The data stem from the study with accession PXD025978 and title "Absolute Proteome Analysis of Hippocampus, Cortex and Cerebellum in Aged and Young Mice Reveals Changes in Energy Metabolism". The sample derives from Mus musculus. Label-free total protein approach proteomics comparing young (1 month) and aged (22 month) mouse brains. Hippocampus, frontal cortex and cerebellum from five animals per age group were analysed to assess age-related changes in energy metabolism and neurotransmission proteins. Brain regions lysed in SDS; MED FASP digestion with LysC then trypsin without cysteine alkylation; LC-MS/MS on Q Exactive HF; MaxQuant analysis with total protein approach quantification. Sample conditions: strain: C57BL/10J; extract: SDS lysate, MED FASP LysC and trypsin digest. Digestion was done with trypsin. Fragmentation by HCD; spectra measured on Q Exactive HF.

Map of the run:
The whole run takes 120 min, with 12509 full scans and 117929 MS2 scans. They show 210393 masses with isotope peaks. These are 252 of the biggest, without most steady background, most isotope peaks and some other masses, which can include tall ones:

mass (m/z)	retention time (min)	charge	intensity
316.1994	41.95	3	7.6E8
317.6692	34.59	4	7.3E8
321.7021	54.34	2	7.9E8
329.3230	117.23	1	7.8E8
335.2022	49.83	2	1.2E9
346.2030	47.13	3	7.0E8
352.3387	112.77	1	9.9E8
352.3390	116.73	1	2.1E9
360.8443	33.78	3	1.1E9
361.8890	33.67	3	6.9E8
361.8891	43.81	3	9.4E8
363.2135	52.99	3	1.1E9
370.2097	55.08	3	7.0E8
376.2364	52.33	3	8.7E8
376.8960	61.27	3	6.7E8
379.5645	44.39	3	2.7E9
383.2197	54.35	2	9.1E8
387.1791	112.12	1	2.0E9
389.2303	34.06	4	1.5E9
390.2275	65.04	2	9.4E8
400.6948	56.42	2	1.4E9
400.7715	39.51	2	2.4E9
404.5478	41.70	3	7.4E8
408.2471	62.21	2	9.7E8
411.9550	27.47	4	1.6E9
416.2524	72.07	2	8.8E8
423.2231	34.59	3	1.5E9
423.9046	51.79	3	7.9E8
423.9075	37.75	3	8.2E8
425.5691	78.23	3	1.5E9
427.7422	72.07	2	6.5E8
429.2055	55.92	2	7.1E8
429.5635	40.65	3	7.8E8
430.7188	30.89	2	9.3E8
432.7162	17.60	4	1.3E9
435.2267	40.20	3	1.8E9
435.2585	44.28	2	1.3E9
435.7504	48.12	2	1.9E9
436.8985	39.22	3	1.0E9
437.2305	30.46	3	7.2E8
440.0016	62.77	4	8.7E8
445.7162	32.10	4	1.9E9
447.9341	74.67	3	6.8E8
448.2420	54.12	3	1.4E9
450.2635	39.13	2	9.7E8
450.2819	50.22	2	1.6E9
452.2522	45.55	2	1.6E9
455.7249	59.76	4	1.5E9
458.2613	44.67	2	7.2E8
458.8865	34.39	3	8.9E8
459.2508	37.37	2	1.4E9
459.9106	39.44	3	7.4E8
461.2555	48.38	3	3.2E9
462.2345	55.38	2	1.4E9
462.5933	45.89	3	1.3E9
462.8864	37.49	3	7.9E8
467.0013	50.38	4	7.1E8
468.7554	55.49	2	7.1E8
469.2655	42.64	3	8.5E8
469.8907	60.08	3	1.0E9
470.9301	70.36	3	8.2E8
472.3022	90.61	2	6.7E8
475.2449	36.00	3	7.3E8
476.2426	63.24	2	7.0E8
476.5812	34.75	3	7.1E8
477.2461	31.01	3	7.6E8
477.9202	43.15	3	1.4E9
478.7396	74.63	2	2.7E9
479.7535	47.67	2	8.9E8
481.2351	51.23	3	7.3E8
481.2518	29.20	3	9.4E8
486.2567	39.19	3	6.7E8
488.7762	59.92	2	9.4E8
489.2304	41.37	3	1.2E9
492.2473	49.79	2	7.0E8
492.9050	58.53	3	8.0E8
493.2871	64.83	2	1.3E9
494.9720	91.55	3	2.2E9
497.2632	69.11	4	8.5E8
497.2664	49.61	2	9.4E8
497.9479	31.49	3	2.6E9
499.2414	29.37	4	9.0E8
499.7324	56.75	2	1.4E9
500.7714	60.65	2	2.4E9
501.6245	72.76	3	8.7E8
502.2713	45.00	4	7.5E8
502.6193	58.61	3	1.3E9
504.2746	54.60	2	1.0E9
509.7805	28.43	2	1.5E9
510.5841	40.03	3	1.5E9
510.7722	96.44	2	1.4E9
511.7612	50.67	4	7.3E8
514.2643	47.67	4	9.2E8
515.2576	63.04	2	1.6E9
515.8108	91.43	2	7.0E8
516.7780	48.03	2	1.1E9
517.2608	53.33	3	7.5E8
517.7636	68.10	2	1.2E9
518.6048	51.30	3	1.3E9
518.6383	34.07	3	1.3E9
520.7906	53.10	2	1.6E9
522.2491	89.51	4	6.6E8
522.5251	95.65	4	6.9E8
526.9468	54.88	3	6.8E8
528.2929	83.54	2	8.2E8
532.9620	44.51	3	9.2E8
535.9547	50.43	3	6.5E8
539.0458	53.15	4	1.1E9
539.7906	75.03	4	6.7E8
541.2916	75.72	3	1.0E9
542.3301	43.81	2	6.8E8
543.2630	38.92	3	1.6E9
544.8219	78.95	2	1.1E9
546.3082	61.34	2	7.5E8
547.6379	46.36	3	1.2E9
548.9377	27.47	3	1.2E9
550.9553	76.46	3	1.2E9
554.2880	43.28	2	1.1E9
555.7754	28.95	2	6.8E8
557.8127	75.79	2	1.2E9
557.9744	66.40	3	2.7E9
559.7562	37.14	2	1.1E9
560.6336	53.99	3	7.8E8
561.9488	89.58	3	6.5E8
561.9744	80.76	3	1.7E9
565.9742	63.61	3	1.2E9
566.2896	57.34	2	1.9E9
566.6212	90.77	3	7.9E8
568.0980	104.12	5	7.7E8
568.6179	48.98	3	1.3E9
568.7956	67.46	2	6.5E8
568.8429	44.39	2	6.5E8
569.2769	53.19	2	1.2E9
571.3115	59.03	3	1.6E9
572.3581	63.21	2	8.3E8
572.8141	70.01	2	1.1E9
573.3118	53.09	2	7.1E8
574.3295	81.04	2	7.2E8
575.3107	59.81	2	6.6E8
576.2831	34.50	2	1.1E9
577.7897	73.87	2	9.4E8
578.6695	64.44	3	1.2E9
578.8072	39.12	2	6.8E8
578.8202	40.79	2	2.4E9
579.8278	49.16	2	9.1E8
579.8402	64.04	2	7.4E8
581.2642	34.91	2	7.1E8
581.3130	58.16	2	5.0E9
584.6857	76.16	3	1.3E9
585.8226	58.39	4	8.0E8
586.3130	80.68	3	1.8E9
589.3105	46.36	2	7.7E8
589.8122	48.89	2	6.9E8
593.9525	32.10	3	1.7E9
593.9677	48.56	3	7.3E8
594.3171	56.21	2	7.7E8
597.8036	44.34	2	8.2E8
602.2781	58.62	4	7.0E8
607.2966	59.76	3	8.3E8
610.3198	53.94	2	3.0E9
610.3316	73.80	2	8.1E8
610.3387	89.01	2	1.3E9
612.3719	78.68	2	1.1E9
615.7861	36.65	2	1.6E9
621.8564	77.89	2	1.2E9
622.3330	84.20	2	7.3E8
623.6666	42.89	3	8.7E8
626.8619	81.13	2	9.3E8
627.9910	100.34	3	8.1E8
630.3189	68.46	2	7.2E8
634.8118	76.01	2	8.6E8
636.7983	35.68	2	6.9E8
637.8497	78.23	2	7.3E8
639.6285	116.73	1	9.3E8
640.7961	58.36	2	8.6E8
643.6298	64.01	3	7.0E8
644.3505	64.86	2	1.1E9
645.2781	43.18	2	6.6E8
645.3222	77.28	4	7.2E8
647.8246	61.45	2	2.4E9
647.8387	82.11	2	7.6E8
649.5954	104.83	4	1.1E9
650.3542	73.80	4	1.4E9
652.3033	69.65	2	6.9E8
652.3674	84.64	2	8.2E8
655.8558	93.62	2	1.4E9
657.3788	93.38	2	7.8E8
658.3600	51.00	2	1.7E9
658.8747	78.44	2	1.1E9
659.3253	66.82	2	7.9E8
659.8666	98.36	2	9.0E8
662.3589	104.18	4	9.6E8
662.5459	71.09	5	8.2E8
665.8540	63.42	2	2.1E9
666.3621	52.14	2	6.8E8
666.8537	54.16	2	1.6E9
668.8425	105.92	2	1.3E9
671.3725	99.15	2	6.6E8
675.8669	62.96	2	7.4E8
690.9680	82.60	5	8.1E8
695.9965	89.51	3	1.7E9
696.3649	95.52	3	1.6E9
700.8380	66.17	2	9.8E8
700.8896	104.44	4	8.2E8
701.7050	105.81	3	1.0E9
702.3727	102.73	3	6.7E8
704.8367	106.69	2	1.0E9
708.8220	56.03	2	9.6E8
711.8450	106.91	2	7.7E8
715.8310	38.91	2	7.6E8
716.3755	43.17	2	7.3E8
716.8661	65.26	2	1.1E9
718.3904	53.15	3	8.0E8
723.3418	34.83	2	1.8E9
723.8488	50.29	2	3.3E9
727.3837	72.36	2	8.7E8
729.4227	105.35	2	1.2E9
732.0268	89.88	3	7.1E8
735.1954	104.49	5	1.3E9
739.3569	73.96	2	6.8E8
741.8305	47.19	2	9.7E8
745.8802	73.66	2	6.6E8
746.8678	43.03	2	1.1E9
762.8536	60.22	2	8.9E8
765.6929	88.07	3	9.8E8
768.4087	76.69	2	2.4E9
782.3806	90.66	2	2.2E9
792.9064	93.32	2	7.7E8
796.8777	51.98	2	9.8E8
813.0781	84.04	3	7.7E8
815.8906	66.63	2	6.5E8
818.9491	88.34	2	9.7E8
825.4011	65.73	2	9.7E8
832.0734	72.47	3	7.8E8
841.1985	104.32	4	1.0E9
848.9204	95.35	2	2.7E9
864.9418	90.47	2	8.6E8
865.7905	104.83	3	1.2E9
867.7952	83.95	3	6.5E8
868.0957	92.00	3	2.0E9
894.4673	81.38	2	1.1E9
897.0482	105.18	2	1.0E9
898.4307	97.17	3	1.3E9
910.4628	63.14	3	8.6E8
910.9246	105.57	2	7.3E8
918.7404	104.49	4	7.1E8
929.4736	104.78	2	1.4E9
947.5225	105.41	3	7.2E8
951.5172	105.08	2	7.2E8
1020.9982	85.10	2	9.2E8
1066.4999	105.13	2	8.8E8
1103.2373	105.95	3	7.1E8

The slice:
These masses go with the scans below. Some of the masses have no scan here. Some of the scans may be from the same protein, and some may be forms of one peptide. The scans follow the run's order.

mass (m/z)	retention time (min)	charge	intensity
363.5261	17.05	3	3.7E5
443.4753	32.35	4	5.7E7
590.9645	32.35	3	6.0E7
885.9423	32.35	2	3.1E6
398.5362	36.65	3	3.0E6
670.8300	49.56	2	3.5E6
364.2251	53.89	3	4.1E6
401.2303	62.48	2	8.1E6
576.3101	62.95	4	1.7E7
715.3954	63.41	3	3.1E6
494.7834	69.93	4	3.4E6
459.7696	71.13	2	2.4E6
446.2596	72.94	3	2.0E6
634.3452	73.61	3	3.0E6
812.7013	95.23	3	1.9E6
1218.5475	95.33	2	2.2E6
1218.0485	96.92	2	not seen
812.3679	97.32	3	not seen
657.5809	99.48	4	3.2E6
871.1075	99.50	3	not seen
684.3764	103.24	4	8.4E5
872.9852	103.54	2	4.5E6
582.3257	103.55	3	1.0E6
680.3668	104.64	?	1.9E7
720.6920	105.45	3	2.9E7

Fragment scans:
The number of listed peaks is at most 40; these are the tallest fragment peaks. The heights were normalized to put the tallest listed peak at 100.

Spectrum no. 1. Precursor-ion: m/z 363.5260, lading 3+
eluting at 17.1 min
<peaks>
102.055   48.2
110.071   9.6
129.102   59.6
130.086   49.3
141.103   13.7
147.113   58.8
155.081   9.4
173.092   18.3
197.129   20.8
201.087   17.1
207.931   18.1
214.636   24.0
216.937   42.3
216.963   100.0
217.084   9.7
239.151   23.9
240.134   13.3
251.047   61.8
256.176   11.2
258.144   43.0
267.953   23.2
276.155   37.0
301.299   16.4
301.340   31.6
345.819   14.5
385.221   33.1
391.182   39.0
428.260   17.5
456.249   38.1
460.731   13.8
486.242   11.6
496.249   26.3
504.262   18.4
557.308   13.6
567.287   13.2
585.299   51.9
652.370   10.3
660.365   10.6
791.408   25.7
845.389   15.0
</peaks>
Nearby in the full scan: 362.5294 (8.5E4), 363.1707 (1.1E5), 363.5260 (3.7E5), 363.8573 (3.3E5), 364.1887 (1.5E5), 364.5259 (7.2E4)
Peak identities: 147.113 is y1+ +K, 276.155 is y2+ +E, 391.182 is y3+ +D, 504.262 is y4+ +L, 256.176 is b2+ +VR, 385.221 is b3+ +E, 585.299 is b5+ +AE, 129.102 is y1-H2O+, 130.086 is y1-NH3+, 258.144 is y2-H2O+, 486.242 is y8-H2O++, 239.151 is b2-NH3+, 567.287 is b5-H2O+, 102.055 is immonium E
Peptide: VREAELDEK
How sure: confident, 99%
From: Isoform 7 of Ankyrin-2 (Ank2, Q8C8R3-7)

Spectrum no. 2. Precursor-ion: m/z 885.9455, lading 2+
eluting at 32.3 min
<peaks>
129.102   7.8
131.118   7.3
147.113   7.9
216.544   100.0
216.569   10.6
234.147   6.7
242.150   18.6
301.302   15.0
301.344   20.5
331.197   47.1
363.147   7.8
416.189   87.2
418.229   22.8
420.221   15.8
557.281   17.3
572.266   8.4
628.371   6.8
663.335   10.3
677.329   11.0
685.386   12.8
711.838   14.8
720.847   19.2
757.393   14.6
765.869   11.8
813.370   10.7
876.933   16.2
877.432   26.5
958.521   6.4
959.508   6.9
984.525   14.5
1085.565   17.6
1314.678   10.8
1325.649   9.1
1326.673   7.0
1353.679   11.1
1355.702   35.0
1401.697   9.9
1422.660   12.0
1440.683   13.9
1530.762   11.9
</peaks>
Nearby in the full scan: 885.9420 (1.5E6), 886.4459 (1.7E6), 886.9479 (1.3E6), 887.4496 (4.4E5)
Peak identities: 147.113 is y1+ +K, 234.147 is y2+ +S, 331.197 is y3+ +P, 418.229 is y4+ +S, 628.371 is y6+ +PL, 685.386 is y7+ +G, 958.521 is y10+ +ATT, 1355.702 is y13+ +PYH, 416.189 is b4+, 813.370 is b7+ +PYH, 572.266 is b11++, 677.329 is b13++ +PL, 1440.683 is b14+ +S, 720.847 is b14++, 129.102 is y1-H2O+, 1422.660 is b14-H2O+, 711.838 is b14-H2O++, 876.933 is p-H2O++, 877.432 is p-NH3++
Peptide: GRSDPYHATTGPLSPSK
How sure: confident, 99%
From: Gap junction alpha-1 protein (Gja1, P23242)

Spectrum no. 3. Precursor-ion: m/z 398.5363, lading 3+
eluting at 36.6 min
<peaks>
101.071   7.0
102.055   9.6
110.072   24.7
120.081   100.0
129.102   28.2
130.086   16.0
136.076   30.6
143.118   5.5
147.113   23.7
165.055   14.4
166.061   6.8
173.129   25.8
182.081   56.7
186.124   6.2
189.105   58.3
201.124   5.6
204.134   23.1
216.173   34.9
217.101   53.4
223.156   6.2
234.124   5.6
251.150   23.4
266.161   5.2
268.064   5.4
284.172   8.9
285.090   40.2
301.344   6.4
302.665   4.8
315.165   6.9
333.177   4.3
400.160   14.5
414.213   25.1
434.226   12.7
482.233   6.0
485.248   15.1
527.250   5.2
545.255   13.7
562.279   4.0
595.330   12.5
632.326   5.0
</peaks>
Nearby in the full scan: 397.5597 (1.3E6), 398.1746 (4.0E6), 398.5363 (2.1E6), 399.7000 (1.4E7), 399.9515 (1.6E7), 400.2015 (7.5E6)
Peak identities: 147.113 is y1+ +K, 204.134 is y2+ +G, 333.177 is y3+ +E, 434.226 is y4+ +T, 562.279 is y5+ +Q, 251.150 is b2+ +LH, 414.213 is b3+ +Y, 485.248 is b4+ +A, 632.326 is b5+ +F, 129.102 is y1-H2O+, 130.086 is y1-NH3+, 186.124 is y2-H2O+, 315.165 is y3-H2O+, 545.255 is y5-NH3+, 234.124 is b4-H2O++, 223.156 is a2+, 101.071 is immonium Q, 102.055 is immonium E, 110.072 is immonium H, 120.081 is immonium F, 136.076 is immonium Y
Peptide: LHYAFQTEGK
How sure: confident, 99%
From: Ribosomal protein S6 kinase alpha-2 (Rps6ka2, Q9WUT3) (or a close relative)

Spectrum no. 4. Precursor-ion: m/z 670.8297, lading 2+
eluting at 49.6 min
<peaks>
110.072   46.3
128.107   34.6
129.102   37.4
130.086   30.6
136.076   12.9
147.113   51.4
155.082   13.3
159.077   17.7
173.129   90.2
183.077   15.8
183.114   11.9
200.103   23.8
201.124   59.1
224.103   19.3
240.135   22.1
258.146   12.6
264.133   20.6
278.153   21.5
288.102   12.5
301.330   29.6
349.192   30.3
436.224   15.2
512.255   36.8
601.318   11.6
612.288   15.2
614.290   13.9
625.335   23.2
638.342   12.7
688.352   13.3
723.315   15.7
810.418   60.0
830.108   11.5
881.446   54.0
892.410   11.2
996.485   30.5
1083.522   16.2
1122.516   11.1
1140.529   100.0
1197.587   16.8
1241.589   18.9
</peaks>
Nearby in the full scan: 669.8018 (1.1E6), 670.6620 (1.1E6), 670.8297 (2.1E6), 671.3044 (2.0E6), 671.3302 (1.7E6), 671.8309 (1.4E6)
Peak identities: 147.113 is y1+ +K, 278.153 is y2+ +M, 349.192 is y3+ +A, 512.255 is y4+ +Y, 625.335 is y5+ +L, 810.418 is y7+ +GQ, 881.446 is y8+ +A, 996.485 is y9+ +D, 1083.522 is y10+ +S, 1140.529 is y11+ +G, 1241.589 is y12+ +T, 201.124 is b2+ +VT, 258.146 is b3+ +G, 129.102 is y1-H2O+, 130.086 is y1-NH3+, 1122.516 is y11-H2O+, 612.288 is y12-H2O++, 183.114 is b2-H2O+, 240.135 is b3-H2O+, 173.129 is a2+, 159.077 is internal TG, 136.076 is immonium Y
Peptide: VTGSDAGQLYAMK
How sure: confident, 99%
From: Ribosomal protein S6 kinase alpha-2 (Rps6ka2, Q9WUT3)

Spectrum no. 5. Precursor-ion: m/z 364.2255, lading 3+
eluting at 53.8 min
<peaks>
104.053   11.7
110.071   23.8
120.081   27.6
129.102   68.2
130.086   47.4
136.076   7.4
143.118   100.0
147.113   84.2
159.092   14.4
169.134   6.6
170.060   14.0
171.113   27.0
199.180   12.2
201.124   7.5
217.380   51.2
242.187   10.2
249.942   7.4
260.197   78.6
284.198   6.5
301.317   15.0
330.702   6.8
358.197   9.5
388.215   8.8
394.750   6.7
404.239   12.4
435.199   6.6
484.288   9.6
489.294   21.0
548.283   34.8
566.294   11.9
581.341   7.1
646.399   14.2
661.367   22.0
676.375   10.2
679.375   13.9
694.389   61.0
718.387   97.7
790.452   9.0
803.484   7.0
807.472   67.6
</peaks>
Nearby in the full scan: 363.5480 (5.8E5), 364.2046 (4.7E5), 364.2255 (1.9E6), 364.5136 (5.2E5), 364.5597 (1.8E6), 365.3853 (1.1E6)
Peak identities: 147.113 is y1+ +K, 260.197 is y2+ +L, 694.389 is y5+ +YRD, 807.472 is y6+ +I, 404.239 is y6++, 489.294 is y8++ +GI, 171.113 is b2+ +LG, 284.198 is b3+ +I, 129.102 is y1-H2O+, 130.086 is y1-NH3+, 242.187 is y2-H2O+, 358.197 is y3-NH3+, 676.375 is y5-H2O+, 790.452 is y6-NH3+, 143.118 is a2+, 435.199 is internal YRD, 548.283 is internal IYRD, 136.076 is immonium Y
Peptide: LGIIYRDLK
How sure: tentative, 50%
Alternative assignments: LGIIYRDIK, tentative, 50%
These differ only by I and L, which have the same mass.
From: Ribosomal protein S6 kinase alpha-2 (Rps6ka2, Q9WUT3) (or a close relative)

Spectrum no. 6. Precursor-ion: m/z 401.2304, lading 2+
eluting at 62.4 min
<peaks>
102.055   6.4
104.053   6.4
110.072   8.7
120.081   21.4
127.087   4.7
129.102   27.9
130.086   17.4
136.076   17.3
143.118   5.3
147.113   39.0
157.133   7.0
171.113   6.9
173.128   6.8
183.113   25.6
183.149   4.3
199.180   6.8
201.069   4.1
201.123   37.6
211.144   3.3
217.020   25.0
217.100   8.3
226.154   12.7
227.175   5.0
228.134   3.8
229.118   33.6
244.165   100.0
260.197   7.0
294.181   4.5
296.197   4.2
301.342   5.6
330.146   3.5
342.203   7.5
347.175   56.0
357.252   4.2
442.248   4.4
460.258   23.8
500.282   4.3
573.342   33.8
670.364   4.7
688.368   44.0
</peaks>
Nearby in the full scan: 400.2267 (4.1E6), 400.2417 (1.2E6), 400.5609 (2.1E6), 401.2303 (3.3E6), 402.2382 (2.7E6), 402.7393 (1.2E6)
Peak identities: 147.113 is y1+ +K, 244.165 is y2+ +P, 347.175 is y3+ +C, 460.258 is y4+ +I, 573.342 is y5+ +I, 688.368 is y6+ +D, 229.118 is b2+ +LD, 342.203 is b3+ +I, 129.102 is y1-H2O+, 130.086 is y1-NH3+, 226.154 is y2-H2O+, 330.146 is y3-NH3+, 442.248 is y4-H2O+, 670.364 is y6-H2O+, 201.123 is a2+, 199.180 is internal II-CO, 201.069 is internal CP, 217.100 is internal IC, 227.175 is internal II
Peptide: LDIICPK
How sure: confident, 99%
From: Ephrin-B2 (Efnb2, P52800)

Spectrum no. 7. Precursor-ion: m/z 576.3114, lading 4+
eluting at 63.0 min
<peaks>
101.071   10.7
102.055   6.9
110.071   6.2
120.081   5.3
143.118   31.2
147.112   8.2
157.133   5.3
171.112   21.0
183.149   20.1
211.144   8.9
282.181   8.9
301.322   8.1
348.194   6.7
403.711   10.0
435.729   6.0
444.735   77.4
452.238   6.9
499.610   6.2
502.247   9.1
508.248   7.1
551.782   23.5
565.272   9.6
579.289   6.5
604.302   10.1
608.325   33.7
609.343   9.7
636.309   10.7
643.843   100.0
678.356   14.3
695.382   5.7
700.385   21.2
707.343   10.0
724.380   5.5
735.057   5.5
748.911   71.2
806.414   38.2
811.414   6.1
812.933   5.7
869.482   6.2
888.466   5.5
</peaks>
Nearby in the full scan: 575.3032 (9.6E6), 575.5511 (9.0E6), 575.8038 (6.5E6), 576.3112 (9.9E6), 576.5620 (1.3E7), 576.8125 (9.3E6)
Peak identities: 604.302 is y6+, 888.466 is y8+ +QR, 444.735 is y8++, 502.247 is y9++ +D, 551.782 is y10++ +V, 608.325 is y11++ +I, 643.843 is y12++ +A, 700.385 is y13++ +L, 748.911 is y14++ +P, 499.610 is y14+++, 812.933 is y15++ +Q, 869.482 is y16++ +L, 735.057 is y21+++, 171.112 is b2+ +VA, 565.272 is b6+, 678.356 is b7+ +L, 806.414 is b8+ +Q, 403.711 is b8++, 452.238 is b9++ +P, 435.729 is y8-H2O++, 143.118 is a2+, 183.149 is internal PL-CO, 211.144 is internal PL, 282.181 is internal PLA, 508.248 is internal HELQ, 101.071 is immonium Q, 102.055 is immonium E, 110.071 is immonium H
Peptide: VAAGHELQPLAIVDQRPSSRAS
How sure: confident, 99%
From: Gap junction alpha-1 protein (Gja1, P23242)

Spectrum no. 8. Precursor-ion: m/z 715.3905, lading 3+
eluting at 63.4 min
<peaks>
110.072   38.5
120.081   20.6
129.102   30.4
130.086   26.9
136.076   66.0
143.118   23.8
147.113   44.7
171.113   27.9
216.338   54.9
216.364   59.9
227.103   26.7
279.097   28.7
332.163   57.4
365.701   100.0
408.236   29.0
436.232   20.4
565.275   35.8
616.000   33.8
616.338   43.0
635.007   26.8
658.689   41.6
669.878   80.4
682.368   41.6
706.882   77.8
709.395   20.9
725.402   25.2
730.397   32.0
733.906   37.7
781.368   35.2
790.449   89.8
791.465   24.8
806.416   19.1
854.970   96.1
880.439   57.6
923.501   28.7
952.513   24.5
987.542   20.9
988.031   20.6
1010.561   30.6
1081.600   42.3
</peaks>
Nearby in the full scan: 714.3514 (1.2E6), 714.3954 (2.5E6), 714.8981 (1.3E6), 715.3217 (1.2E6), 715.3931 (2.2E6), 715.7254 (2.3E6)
Compared with scan 7, the neutral mass is about 158.07 Da lighter. Recurring here: that scan's b2+, b6+ and b8+. Moved by the same mass, divided by the ion's charge: scan 7's y8+ to 730.397 (y6+ here), y8++ to 365.701 (y6++ here), y14++ to 669.878 (y12++ here), y15++ to 733.906 (y13++ here), y16++ to 790.449 (y14++ here).
Peak identities: 730.397 is y6+, 365.701 is y6++, 669.878 is y12++, 733.906 is y13++ +Q, 790.449 is y14++ +L, 854.970 is y15++ +E, 923.501 is y16++ +H, 635.007 is y17+++ +G, 658.689 is y18+++ +A, 682.368 is y19+++ +A, 171.113 is b2+ +VA, 436.232 is b5+ +AGH, 565.275 is b6+ +E, 806.416 is b8+ +LQ, 143.118 is a2+, 408.236 is a5+, 110.072 is immonium H
Peptide: VAAGHELQPLAIVDQRPSSR
How sure: fairly confident, 90%
From: Gap junction alpha-1 protein (Gja1, P23242)

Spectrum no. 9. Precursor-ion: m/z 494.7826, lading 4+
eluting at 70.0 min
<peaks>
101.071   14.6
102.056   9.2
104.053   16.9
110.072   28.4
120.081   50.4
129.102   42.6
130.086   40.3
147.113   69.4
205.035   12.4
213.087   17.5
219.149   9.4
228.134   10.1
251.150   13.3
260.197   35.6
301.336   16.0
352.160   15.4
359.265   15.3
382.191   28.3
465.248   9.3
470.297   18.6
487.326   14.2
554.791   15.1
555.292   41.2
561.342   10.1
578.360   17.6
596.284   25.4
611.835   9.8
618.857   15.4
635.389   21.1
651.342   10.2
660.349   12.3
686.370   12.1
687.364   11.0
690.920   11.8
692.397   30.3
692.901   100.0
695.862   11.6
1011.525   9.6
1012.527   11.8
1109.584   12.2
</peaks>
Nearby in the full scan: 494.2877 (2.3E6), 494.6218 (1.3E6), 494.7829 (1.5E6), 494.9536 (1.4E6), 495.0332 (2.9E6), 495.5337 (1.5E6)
Peak identities: 147.113 is y1+ +K, 260.197 is y2+ +L, 359.265 is y3+ +V, 487.326 is y4+ +Q, 578.360 is y10++, 690.920 is y12++ +PQ, 382.191 is b3+ +MLH, 596.284 is b5+ +VD, 660.349 is b11++, 695.862 is b12++ +A, 129.102 is y1-H2O+, 130.086 is y1-NH3+, 470.297 is y4-NH3+, 651.342 is b11-H2O++, 213.087 is internal DP, 228.134 is internal VQ, 251.150 is internal LH, 352.160 is internal HVD, 465.248 is internal LHVD, 101.071 is immonium Q, 104.053 is immonium M, 110.072 is immonium H
Peptide: MLHVDPQQRLTAVQVLK
How sure: confident, 99%
From: Ribosomal protein S6 kinase alpha-2 (Rps6ka2, Q9WUT3)

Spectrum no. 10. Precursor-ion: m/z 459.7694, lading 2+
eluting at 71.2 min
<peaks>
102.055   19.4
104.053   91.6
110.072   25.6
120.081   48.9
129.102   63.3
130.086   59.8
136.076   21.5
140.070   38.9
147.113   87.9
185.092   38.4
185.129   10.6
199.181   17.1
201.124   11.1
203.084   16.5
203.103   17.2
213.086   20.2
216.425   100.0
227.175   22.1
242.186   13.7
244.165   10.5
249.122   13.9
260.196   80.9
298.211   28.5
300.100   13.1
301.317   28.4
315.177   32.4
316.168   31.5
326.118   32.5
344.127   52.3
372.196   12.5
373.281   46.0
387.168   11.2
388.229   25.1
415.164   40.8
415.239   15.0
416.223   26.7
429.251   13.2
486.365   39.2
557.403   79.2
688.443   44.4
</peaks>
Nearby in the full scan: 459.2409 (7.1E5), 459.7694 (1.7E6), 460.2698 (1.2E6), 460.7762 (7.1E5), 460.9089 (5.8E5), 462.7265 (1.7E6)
Peak identities: 147.113 is y1+ +K, 260.196 is y2+ +L, 373.281 is y3+ +I, 486.365 is y4+ +L, 557.403 is y5+ +A, 688.443 is y6+ +M, 129.102 is y1-H2O+, 130.086 is y1-NH3+, 242.186 is y2-H2O+, 213.086 is b2-H2O+, 344.127 is b3-H2O+, 415.164 is b4-H2O+, 102.055 is a1+, 203.103 is a2+, 185.129 is internal AL, 199.181 is internal LI-CO, 203.084 is internal MA, 227.175 is internal LI, 298.211 is internal ALI, 316.168 is internal MAL, 429.251 is internal MALI, 104.053 is immonium M
Peptide: ETMALILK
How sure: confident, 99%
From: Ribosomal protein S6 kinase alpha-2 (Rps6ka2, Q9WUT3)

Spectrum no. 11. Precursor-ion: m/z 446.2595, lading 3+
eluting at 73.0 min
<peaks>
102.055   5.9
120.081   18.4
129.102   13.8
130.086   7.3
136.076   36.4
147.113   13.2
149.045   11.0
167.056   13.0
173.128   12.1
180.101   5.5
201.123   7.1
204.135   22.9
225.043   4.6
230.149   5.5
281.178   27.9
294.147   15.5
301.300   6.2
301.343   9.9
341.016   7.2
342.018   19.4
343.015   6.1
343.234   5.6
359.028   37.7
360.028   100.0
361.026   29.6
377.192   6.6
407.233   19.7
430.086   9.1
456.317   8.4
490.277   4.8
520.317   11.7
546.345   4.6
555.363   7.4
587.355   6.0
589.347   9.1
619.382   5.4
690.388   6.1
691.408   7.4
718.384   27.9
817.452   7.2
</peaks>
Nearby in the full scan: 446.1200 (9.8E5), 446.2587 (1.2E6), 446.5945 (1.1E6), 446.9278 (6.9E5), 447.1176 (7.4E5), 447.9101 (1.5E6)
Peak identities: 147.113 is y1+ +K, 294.147 is y2+ +M[Oxidation], 407.233 is y3+ +L, 520.317 is y4+ +L, 619.382 is y5+ +V, 587.355 is y10++, 377.192 is b3+ +YGR, 490.277 is b4+ +I, 589.347 is b5+ +V, 718.384 is b6+ +E, 817.452 is b7+ +V, 129.102 is y1-H2O+, 130.086 is y1-NH3+, 230.149 is y2-CH4SO+, 343.234 is y3-CH4SO+, 456.317 is y4-CH4SO+, 690.388 is a6+, 102.055 is immonium E, 136.076 is immonium Y
Peptide: YGRIVEVLLM[Oxidation]K
How sure: confident, 99%
From: RNA-binding motif protein, X chromosome (Rbmx, Q9WV02)

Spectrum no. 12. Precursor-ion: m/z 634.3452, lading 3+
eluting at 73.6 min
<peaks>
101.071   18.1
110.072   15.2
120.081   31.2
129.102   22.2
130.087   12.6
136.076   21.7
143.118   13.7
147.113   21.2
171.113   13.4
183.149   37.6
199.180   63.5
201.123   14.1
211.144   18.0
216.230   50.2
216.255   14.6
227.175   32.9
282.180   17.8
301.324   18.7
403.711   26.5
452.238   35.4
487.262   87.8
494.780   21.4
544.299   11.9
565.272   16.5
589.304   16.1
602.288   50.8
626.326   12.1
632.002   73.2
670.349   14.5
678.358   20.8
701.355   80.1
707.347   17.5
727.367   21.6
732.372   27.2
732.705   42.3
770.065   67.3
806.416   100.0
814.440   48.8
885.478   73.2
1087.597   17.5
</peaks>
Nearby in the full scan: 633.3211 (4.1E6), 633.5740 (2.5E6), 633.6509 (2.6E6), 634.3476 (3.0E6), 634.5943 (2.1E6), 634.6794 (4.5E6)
Against scan 8, this peptide measures about 243.14 Da lighter. Recurring here: that scan's b2+, b6+ and b8+. Shifted by that mass: that scan's y6+ to 487.262 (y4+ here).
Peak identities: 487.262 is y4+, 602.288 is y5+ +D, 701.355 is y6+ +V, 814.440 is y7+ +I, 885.478 is y8+ +A, 171.113 is b2+ +VA, 565.272 is b6+, 678.358 is b7+ +L, 806.416 is b8+ +Q, 403.711 is b8++, 452.238 is b9++ +P, 1087.597 is b11+ +LA, 544.299 is b11++, 143.118 is a2+, 183.149 is internal PL-CO, 211.144 is internal PL, 282.180 is internal PLA, 101.071 is immonium Q, 110.072 is immonium H
Peptide: VAAGHELQPLAIVDQRPS
How sure: confident, 99%
From: Gap junction alpha-1 protein (Gja1, P23242)

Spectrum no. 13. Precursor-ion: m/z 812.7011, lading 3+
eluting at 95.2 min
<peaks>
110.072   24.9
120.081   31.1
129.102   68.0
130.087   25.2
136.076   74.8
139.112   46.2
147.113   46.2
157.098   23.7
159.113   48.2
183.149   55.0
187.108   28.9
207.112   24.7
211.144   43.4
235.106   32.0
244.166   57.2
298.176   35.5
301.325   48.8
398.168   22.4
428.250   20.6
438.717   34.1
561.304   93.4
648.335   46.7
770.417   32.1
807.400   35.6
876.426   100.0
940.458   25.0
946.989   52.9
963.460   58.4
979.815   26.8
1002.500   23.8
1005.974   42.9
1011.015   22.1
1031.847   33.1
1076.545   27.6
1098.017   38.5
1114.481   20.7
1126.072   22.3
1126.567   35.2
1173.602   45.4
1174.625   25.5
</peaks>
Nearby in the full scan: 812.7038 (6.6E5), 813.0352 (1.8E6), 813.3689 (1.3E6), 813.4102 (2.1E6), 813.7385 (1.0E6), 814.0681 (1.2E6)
Peak identities: 147.113 is y1+ +K, 561.304 is y5+, 648.335 is y6+ +S, 876.426 is y8+ +PM, 438.717 is y8++, 963.460 is y9+ +S, 1076.545 is y10+ +L, 1173.602 is y11+ +P, 235.106 is b2+ +YA, 398.168 is b3+ +Y, 129.102 is y1-H2O+, 130.087 is y1-NH3+, 207.112 is a2+, 183.149 is internal PL-CO, 211.144 is internal PL, 298.176 is internal PLS, 120.081 is immonium F, 136.076 is immonium Y
Peptide: YAYFN[Deamidated]GCSSPTAPLSPMSPPGYK
How sure: fairly confident, 90%
From: Gap junction alpha-1 protein (Gja1, P23242)

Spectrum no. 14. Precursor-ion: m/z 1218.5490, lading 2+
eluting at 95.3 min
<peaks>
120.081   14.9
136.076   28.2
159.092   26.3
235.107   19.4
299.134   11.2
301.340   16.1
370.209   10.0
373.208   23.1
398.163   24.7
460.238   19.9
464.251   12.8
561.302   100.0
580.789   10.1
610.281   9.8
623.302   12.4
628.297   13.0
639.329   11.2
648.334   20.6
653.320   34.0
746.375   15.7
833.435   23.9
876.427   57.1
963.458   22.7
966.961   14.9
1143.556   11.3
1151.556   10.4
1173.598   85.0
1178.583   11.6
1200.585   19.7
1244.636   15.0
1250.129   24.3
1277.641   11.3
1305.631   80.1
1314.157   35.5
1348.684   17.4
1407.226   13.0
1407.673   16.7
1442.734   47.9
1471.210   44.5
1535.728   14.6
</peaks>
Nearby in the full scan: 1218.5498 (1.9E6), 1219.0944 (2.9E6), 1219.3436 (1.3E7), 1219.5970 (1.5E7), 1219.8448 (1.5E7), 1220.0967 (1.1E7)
The same neutral mass as scan 13, at another charge and at about the same time. Shared peaks include that scan's b2+, y5+, y6+, y8+, y9+ and y11+.
Peak identities: 464.251 is y4+, 561.302 is y5+ +P, 648.334 is y6+ +S, 876.427 is y8+ +PM, 963.458 is y9+ +S, 1173.598 is y11+ +PL, 1244.636 is y12+ +A, 1442.734 is y14+ +PT, 235.107 is b2+ +YA, 120.081 is immonium F, 136.076 is immonium Y
Peptide: YAYFN[Deamidated]GCSSPTAPLSPMSPPGYK
How sure: leaning, 80%
From: Gap junction alpha-1 protein (Gja1, P23242), if the peptide is right

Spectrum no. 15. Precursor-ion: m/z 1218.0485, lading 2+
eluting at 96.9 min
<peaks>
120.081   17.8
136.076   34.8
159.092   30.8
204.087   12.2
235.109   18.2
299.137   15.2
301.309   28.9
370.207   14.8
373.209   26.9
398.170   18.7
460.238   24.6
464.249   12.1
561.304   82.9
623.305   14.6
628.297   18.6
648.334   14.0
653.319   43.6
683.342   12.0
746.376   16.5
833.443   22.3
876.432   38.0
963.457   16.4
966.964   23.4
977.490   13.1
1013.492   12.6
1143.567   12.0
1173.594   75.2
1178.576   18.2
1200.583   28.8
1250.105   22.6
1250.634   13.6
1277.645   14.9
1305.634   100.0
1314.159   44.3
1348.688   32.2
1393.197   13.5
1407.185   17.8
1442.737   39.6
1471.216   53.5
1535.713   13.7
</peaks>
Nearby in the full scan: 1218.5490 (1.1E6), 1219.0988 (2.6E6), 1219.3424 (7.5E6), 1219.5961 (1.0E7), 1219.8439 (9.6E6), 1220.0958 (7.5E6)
Compared with scan 13, this peptide measures about 1.00 Da lighter. Shared peaks include scan 13's b2+, b3+, y5+, y6+, y8+, y9+ and y11+.
Peak identities: 464.249 is y4+, 561.304 is y5+ +P, 648.334 is y6+ +S, 876.432 is y8+ +PM, 963.457 is y9+ +S, 1173.594 is y11+ +PL, 1442.737 is y14+ +PTA, 235.109 is b2+ +YA, 398.170 is b3+ +Y, 120.081 is immonium F, 136.076 is immonium Y
Peptide: YAYFNGCSSPTAPLSPMSPPGYK
How sure: fairly confident, 90%
From: Gap junction alpha-1 protein (Gja1, P23242)

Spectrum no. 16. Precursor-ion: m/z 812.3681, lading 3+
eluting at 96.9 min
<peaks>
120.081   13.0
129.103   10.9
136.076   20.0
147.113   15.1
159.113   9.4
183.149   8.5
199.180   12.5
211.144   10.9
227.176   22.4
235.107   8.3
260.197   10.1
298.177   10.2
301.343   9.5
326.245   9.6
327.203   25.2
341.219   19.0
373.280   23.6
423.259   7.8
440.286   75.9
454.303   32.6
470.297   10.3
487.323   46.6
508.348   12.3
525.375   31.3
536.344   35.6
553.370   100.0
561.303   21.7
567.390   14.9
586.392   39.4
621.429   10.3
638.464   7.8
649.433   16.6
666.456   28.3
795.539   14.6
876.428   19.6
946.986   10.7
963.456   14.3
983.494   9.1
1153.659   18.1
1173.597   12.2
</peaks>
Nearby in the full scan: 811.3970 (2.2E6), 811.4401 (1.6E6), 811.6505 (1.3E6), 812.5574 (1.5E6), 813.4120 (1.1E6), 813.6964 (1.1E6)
The same neutral mass as scan 15, in a different charge state and at about the same time. Recurring here: that scan's b2+, y5+, y8+, y9+ and y11+.
Peak identities: 147.113 is y1+ +K, 561.303 is y5+, 876.428 is y8+ +PMS, 963.456 is y9+ +S, 1173.597 is y11+ +PL, 235.107 is b2+ +YA, 129.103 is y1-H2O+, 120.081 is immonium F, 136.076 is immonium Y
Peptide: YAYFNGCSSPTAPLSPMSPPGYK
How sure: fairly confident, 90%
From: Gap junction alpha-1 protein (Gja1, P23242)

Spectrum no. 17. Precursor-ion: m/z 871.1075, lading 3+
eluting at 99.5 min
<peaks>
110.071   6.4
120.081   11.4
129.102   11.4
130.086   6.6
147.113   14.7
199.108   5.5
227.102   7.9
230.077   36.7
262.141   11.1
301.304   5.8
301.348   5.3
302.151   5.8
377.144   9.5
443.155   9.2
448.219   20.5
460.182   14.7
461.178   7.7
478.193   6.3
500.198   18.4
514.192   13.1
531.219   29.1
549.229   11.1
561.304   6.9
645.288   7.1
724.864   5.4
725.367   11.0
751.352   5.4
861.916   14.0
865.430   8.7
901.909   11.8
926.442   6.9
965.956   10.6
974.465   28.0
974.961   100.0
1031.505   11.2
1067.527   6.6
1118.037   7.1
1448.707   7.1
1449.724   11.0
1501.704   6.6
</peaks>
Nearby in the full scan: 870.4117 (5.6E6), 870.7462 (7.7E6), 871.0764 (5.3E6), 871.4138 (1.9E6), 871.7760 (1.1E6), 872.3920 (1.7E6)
Peak identities: 147.113 is y1+ +K, 129.102 is y1-H2O+, 130.086 is y1-NH3+, 865.430 is p-NH3+++, 110.071 is immonium H
Peptide: NWIRNIEEHASSDVERMILGNK
How sure: tentative, 60%
From: Ras-related protein Rab-8B (Rab8b, P61028), if the peptide is right

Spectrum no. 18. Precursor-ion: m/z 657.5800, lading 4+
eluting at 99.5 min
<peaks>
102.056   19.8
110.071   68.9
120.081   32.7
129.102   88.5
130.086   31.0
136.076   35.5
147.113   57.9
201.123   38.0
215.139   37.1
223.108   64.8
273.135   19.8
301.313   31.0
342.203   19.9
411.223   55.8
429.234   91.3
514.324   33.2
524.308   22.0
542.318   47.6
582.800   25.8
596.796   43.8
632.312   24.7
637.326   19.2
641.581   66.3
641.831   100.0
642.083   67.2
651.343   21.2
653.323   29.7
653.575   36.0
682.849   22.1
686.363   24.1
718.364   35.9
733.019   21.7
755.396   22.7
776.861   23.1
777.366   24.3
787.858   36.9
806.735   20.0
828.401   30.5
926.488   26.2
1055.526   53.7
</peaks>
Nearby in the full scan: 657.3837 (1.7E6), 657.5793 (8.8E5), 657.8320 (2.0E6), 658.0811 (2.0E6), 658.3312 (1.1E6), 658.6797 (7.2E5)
Peak identities: 147.113 is y1+ +K, 682.849 is y12++, 718.364 is y13++ +A, 926.488 is b7+, 1055.526 is b8+ +E, 596.796 is b9++ +H, 632.312 is b10++ +A, 776.861 is b13++ +SSD, 733.019 is b18+++, 129.102 is y1-H2O+, 130.086 is y1-NH3+, 686.363 is y13-CH4SO++, 273.135 is a2+, 641.581 is p-CH4SO++++, 653.323 is p-NH3++++, 102.056 is immonium E, 110.071 is immonium H, 641.831 is p-CH4SO++++ iso1, 642.083 is p-CH4SO++++ iso2, 653.575 is p-NH3++++ iso1, 777.366 is b13++ iso1
Peptide: NWIRNIEEHASSDVERM[Oxidation]ILGNK
How sure: fairly confident, 90%
From: Ras-related protein Rab-8B (Rab8b, P61028)

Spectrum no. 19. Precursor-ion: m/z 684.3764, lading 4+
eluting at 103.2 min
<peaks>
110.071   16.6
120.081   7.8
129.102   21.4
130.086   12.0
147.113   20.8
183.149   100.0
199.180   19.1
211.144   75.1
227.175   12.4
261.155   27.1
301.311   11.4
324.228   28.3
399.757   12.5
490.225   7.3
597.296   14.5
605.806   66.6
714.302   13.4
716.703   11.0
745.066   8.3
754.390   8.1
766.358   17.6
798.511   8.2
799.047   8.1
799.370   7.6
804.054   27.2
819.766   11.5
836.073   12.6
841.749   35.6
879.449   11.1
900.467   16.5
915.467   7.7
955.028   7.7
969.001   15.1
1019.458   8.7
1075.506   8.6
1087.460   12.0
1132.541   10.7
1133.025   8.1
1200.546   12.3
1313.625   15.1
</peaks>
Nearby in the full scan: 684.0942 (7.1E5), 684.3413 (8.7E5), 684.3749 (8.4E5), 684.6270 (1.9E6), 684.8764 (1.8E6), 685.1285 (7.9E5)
Peak identities: 147.113 is y1+ +K, 798.511 is y7+, 399.757 is y7++, 714.302 is b6+, 900.467 is b15++, 969.001 is b16++ +H, 716.703 is b18+++ +PN, 754.390 is b19+++ +I, 129.102 is y1-H2O+, 130.086 is y1-NH3+, 110.071 is immonium H
Peptide: RDPSEEIEILLRYGQHPNIITLK
How sure: fairly confident, 90%
From: Ribosomal protein S6 kinase alpha-2 (Rps6ka2, Q9WUT3) (or a close relative)

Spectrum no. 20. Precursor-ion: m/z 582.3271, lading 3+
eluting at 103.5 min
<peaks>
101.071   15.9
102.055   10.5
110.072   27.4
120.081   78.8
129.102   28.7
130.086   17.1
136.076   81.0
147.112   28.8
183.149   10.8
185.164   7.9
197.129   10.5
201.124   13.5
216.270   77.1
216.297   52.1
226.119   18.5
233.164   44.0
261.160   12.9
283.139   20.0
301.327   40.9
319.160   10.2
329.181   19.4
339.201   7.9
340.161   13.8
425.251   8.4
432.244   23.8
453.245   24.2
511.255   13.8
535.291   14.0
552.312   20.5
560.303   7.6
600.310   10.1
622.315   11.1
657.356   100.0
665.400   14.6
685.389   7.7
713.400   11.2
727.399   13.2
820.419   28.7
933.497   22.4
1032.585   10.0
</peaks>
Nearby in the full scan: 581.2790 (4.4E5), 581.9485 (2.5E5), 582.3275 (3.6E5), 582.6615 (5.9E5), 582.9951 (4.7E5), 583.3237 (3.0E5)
Peak identities: 147.112 is y1+ +K, 319.160 is y3+ +GD, 432.244 is y4+ +I, 560.303 is y5+ +Q, 657.356 is y6+ +P, 329.181 is y6++, 820.419 is y7+ +Y, 933.497 is y8+ +L, 261.160 is b2+ +FL, 600.310 is b6+, 713.400 is b7+ +L, 129.102 is y1-H2O+, 130.086 is y1-NH3+, 233.164 is a2+, 226.119 is internal PQ, 283.139 is internal PGQ, 339.201 is internal PQI, 340.161 is internal PGQG, 453.245 is internal PGQGL, 552.312 is internal PGQGLV, 101.071 is immonium Q, 120.081 is immonium F, 136.076 is immonium Y
Peptide: FLPGQGLVLYPQIGDK
How sure: confident, 99%
From: Ephrin-B2 (Efnb2, P52800)

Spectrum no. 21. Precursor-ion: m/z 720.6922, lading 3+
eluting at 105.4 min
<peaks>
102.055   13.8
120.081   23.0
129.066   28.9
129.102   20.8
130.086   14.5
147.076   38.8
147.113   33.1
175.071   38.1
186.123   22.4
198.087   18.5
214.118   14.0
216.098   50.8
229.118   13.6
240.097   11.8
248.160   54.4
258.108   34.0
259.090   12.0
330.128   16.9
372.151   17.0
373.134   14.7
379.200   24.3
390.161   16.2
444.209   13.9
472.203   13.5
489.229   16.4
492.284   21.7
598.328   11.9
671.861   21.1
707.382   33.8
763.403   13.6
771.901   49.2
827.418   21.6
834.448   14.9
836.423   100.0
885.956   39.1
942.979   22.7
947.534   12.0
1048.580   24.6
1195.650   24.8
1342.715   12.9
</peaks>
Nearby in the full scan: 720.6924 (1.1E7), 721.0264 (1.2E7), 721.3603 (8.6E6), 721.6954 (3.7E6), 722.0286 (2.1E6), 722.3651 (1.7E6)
Peak identities: 147.113 is y1+ +K, 248.160 is y2+ +T, 379.200 is y3+ +M, 492.284 is y4+ +I, 834.448 is y7+ +ARD, 947.534 is y8+ +L, 1048.580 is y9+ +T, 1195.650 is y10+ +F, 598.328 is y10++, 1342.715 is y11+ +F, 671.861 is y11++, 707.382 is y12++ +A, 771.901 is y13++ +E, 836.423 is y14++ +E, 885.956 is y15++ +V, 942.979 is y16++ +N, 175.071 is b2+ +SS, 390.161 is b4+ +TN, 489.229 is b5+ +V, 129.102 is y1-H2O+, 130.086 is y1-NH3+, 827.418 is y14-H2O++, 258.108 is b3-H2O+, 372.151 is b4-H2O+, 373.134 is b4-NH3+, 472.203 is b5-NH3+, 147.076 is a2+, 186.123 is internal NV-CO, 198.087 is internal TN-H2O, 214.118 is internal NV, 216.098 is internal TN, 229.118 is internal VE, 259.090 is internal EE, 330.128 is internal EEA, 444.209 is internal TNVE, 102.055 is immonium E, 120.081 is immonium F
Peptide: SSTNVEEAFFTLARDIMTK
How sure: confident, 99%
From: Ras-related protein Rab-8B (Rab8b, P61028)

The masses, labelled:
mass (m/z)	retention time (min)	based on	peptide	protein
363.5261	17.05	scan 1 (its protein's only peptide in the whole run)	VREAELDEK	Ank2 (rests on one peptide)
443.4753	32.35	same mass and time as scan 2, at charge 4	GRSDPYHATTGPLSPSK	Gja1
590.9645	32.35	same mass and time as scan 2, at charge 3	GRSDPYHATTGPLSPSK	Gja1
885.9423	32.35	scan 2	GRSDPYHATTGPLSPSK	Gja1
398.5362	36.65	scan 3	LHYAFQTEGK	Rps6ka2 (or a close relative)
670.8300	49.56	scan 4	VTGSDAGQLYAMK	Rps6ka2
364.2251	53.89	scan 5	LGIIYRDLK (I or L uncertain)	Rps6ka2 (or a close relative)
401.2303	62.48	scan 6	LDIICPK	Efnb2
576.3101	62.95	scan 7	VAAGHELQPLAIVDQRPSSRAS	Gja1
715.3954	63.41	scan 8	VAAGHELQPLAIVDQRPSSR	Gja1
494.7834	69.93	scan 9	MLHVDPQQRLTAVQVLK	Rps6ka2
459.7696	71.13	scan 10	ETMALILK	Rps6ka2
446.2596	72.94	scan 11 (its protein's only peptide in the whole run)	YGRIVEVLLM[Oxidation]K	Rbmx (rests on one peptide)
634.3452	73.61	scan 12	VAAGHELQPLAIVDQRPS	Gja1
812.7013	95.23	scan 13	YAYFN[Deamidated]GCSSPTAPLSPMSPPGYK	Gja1
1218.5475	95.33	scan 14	YAYFN[Deamidated]GCSSPTAPLSPMSPPGYK (uncertain)	Gja1, if the peptide is right
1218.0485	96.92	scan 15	YAYFNGCSSPTAPLSPMSPPGYK	Gja1
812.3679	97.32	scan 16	YAYFNGCSSPTAPLSPMSPPGYK	Gja1
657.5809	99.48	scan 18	NWIRNIEEHASSDVERM[Oxidation]ILGNK	Rab8b
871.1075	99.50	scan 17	NWIRNIEEHASSDVERMILGNK (uncertain)	Rab8b, if the peptide is right
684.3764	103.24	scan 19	RDPSEEIEILLRYGQHPNIITLK	Rps6ka2 (or a close relative)
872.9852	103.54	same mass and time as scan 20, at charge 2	FLPGQGLVLYPQIGDK	Efnb2
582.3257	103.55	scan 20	FLPGQGLVLYPQIGDK	Efnb2
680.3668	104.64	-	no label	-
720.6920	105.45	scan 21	SSTNVEEAFFTLARDIMTK	Rab8b

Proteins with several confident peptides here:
- Scans 2, 7, 8, 12, 13, 15 and 16: 5 peptides of Gap junction alpha-1 protein (Gja1, P23242). These scans cover residues 242-258, 265-287 and 347-368 of its 382 residues. Scan 14 may belong here too.
- Scans 3, 4, 5, 9, 10 and 19: 6 peptides of Ribosomal protein S6 kinase alpha-2 (Rps6ka2, Q9WUT3). These scans cover residues 79-91, 124-133, 178-186, 266-273, 451-473 and 652-668 of its 733 residues. 3 of the peptides could also come from a close relative.
- Scans 6 and 20: 2 peptides of Ephrin-B2 (Efnb2, P52800). These scans cover residues 45-67 of its 336 residues.
- Scans 18 and 21: 2 peptides of Ras-related protein Rab-8B (Rab8b, P61028). These scans cover residues 101-122 and 154-172 of its 207 residues. Scan 17 may belong here too.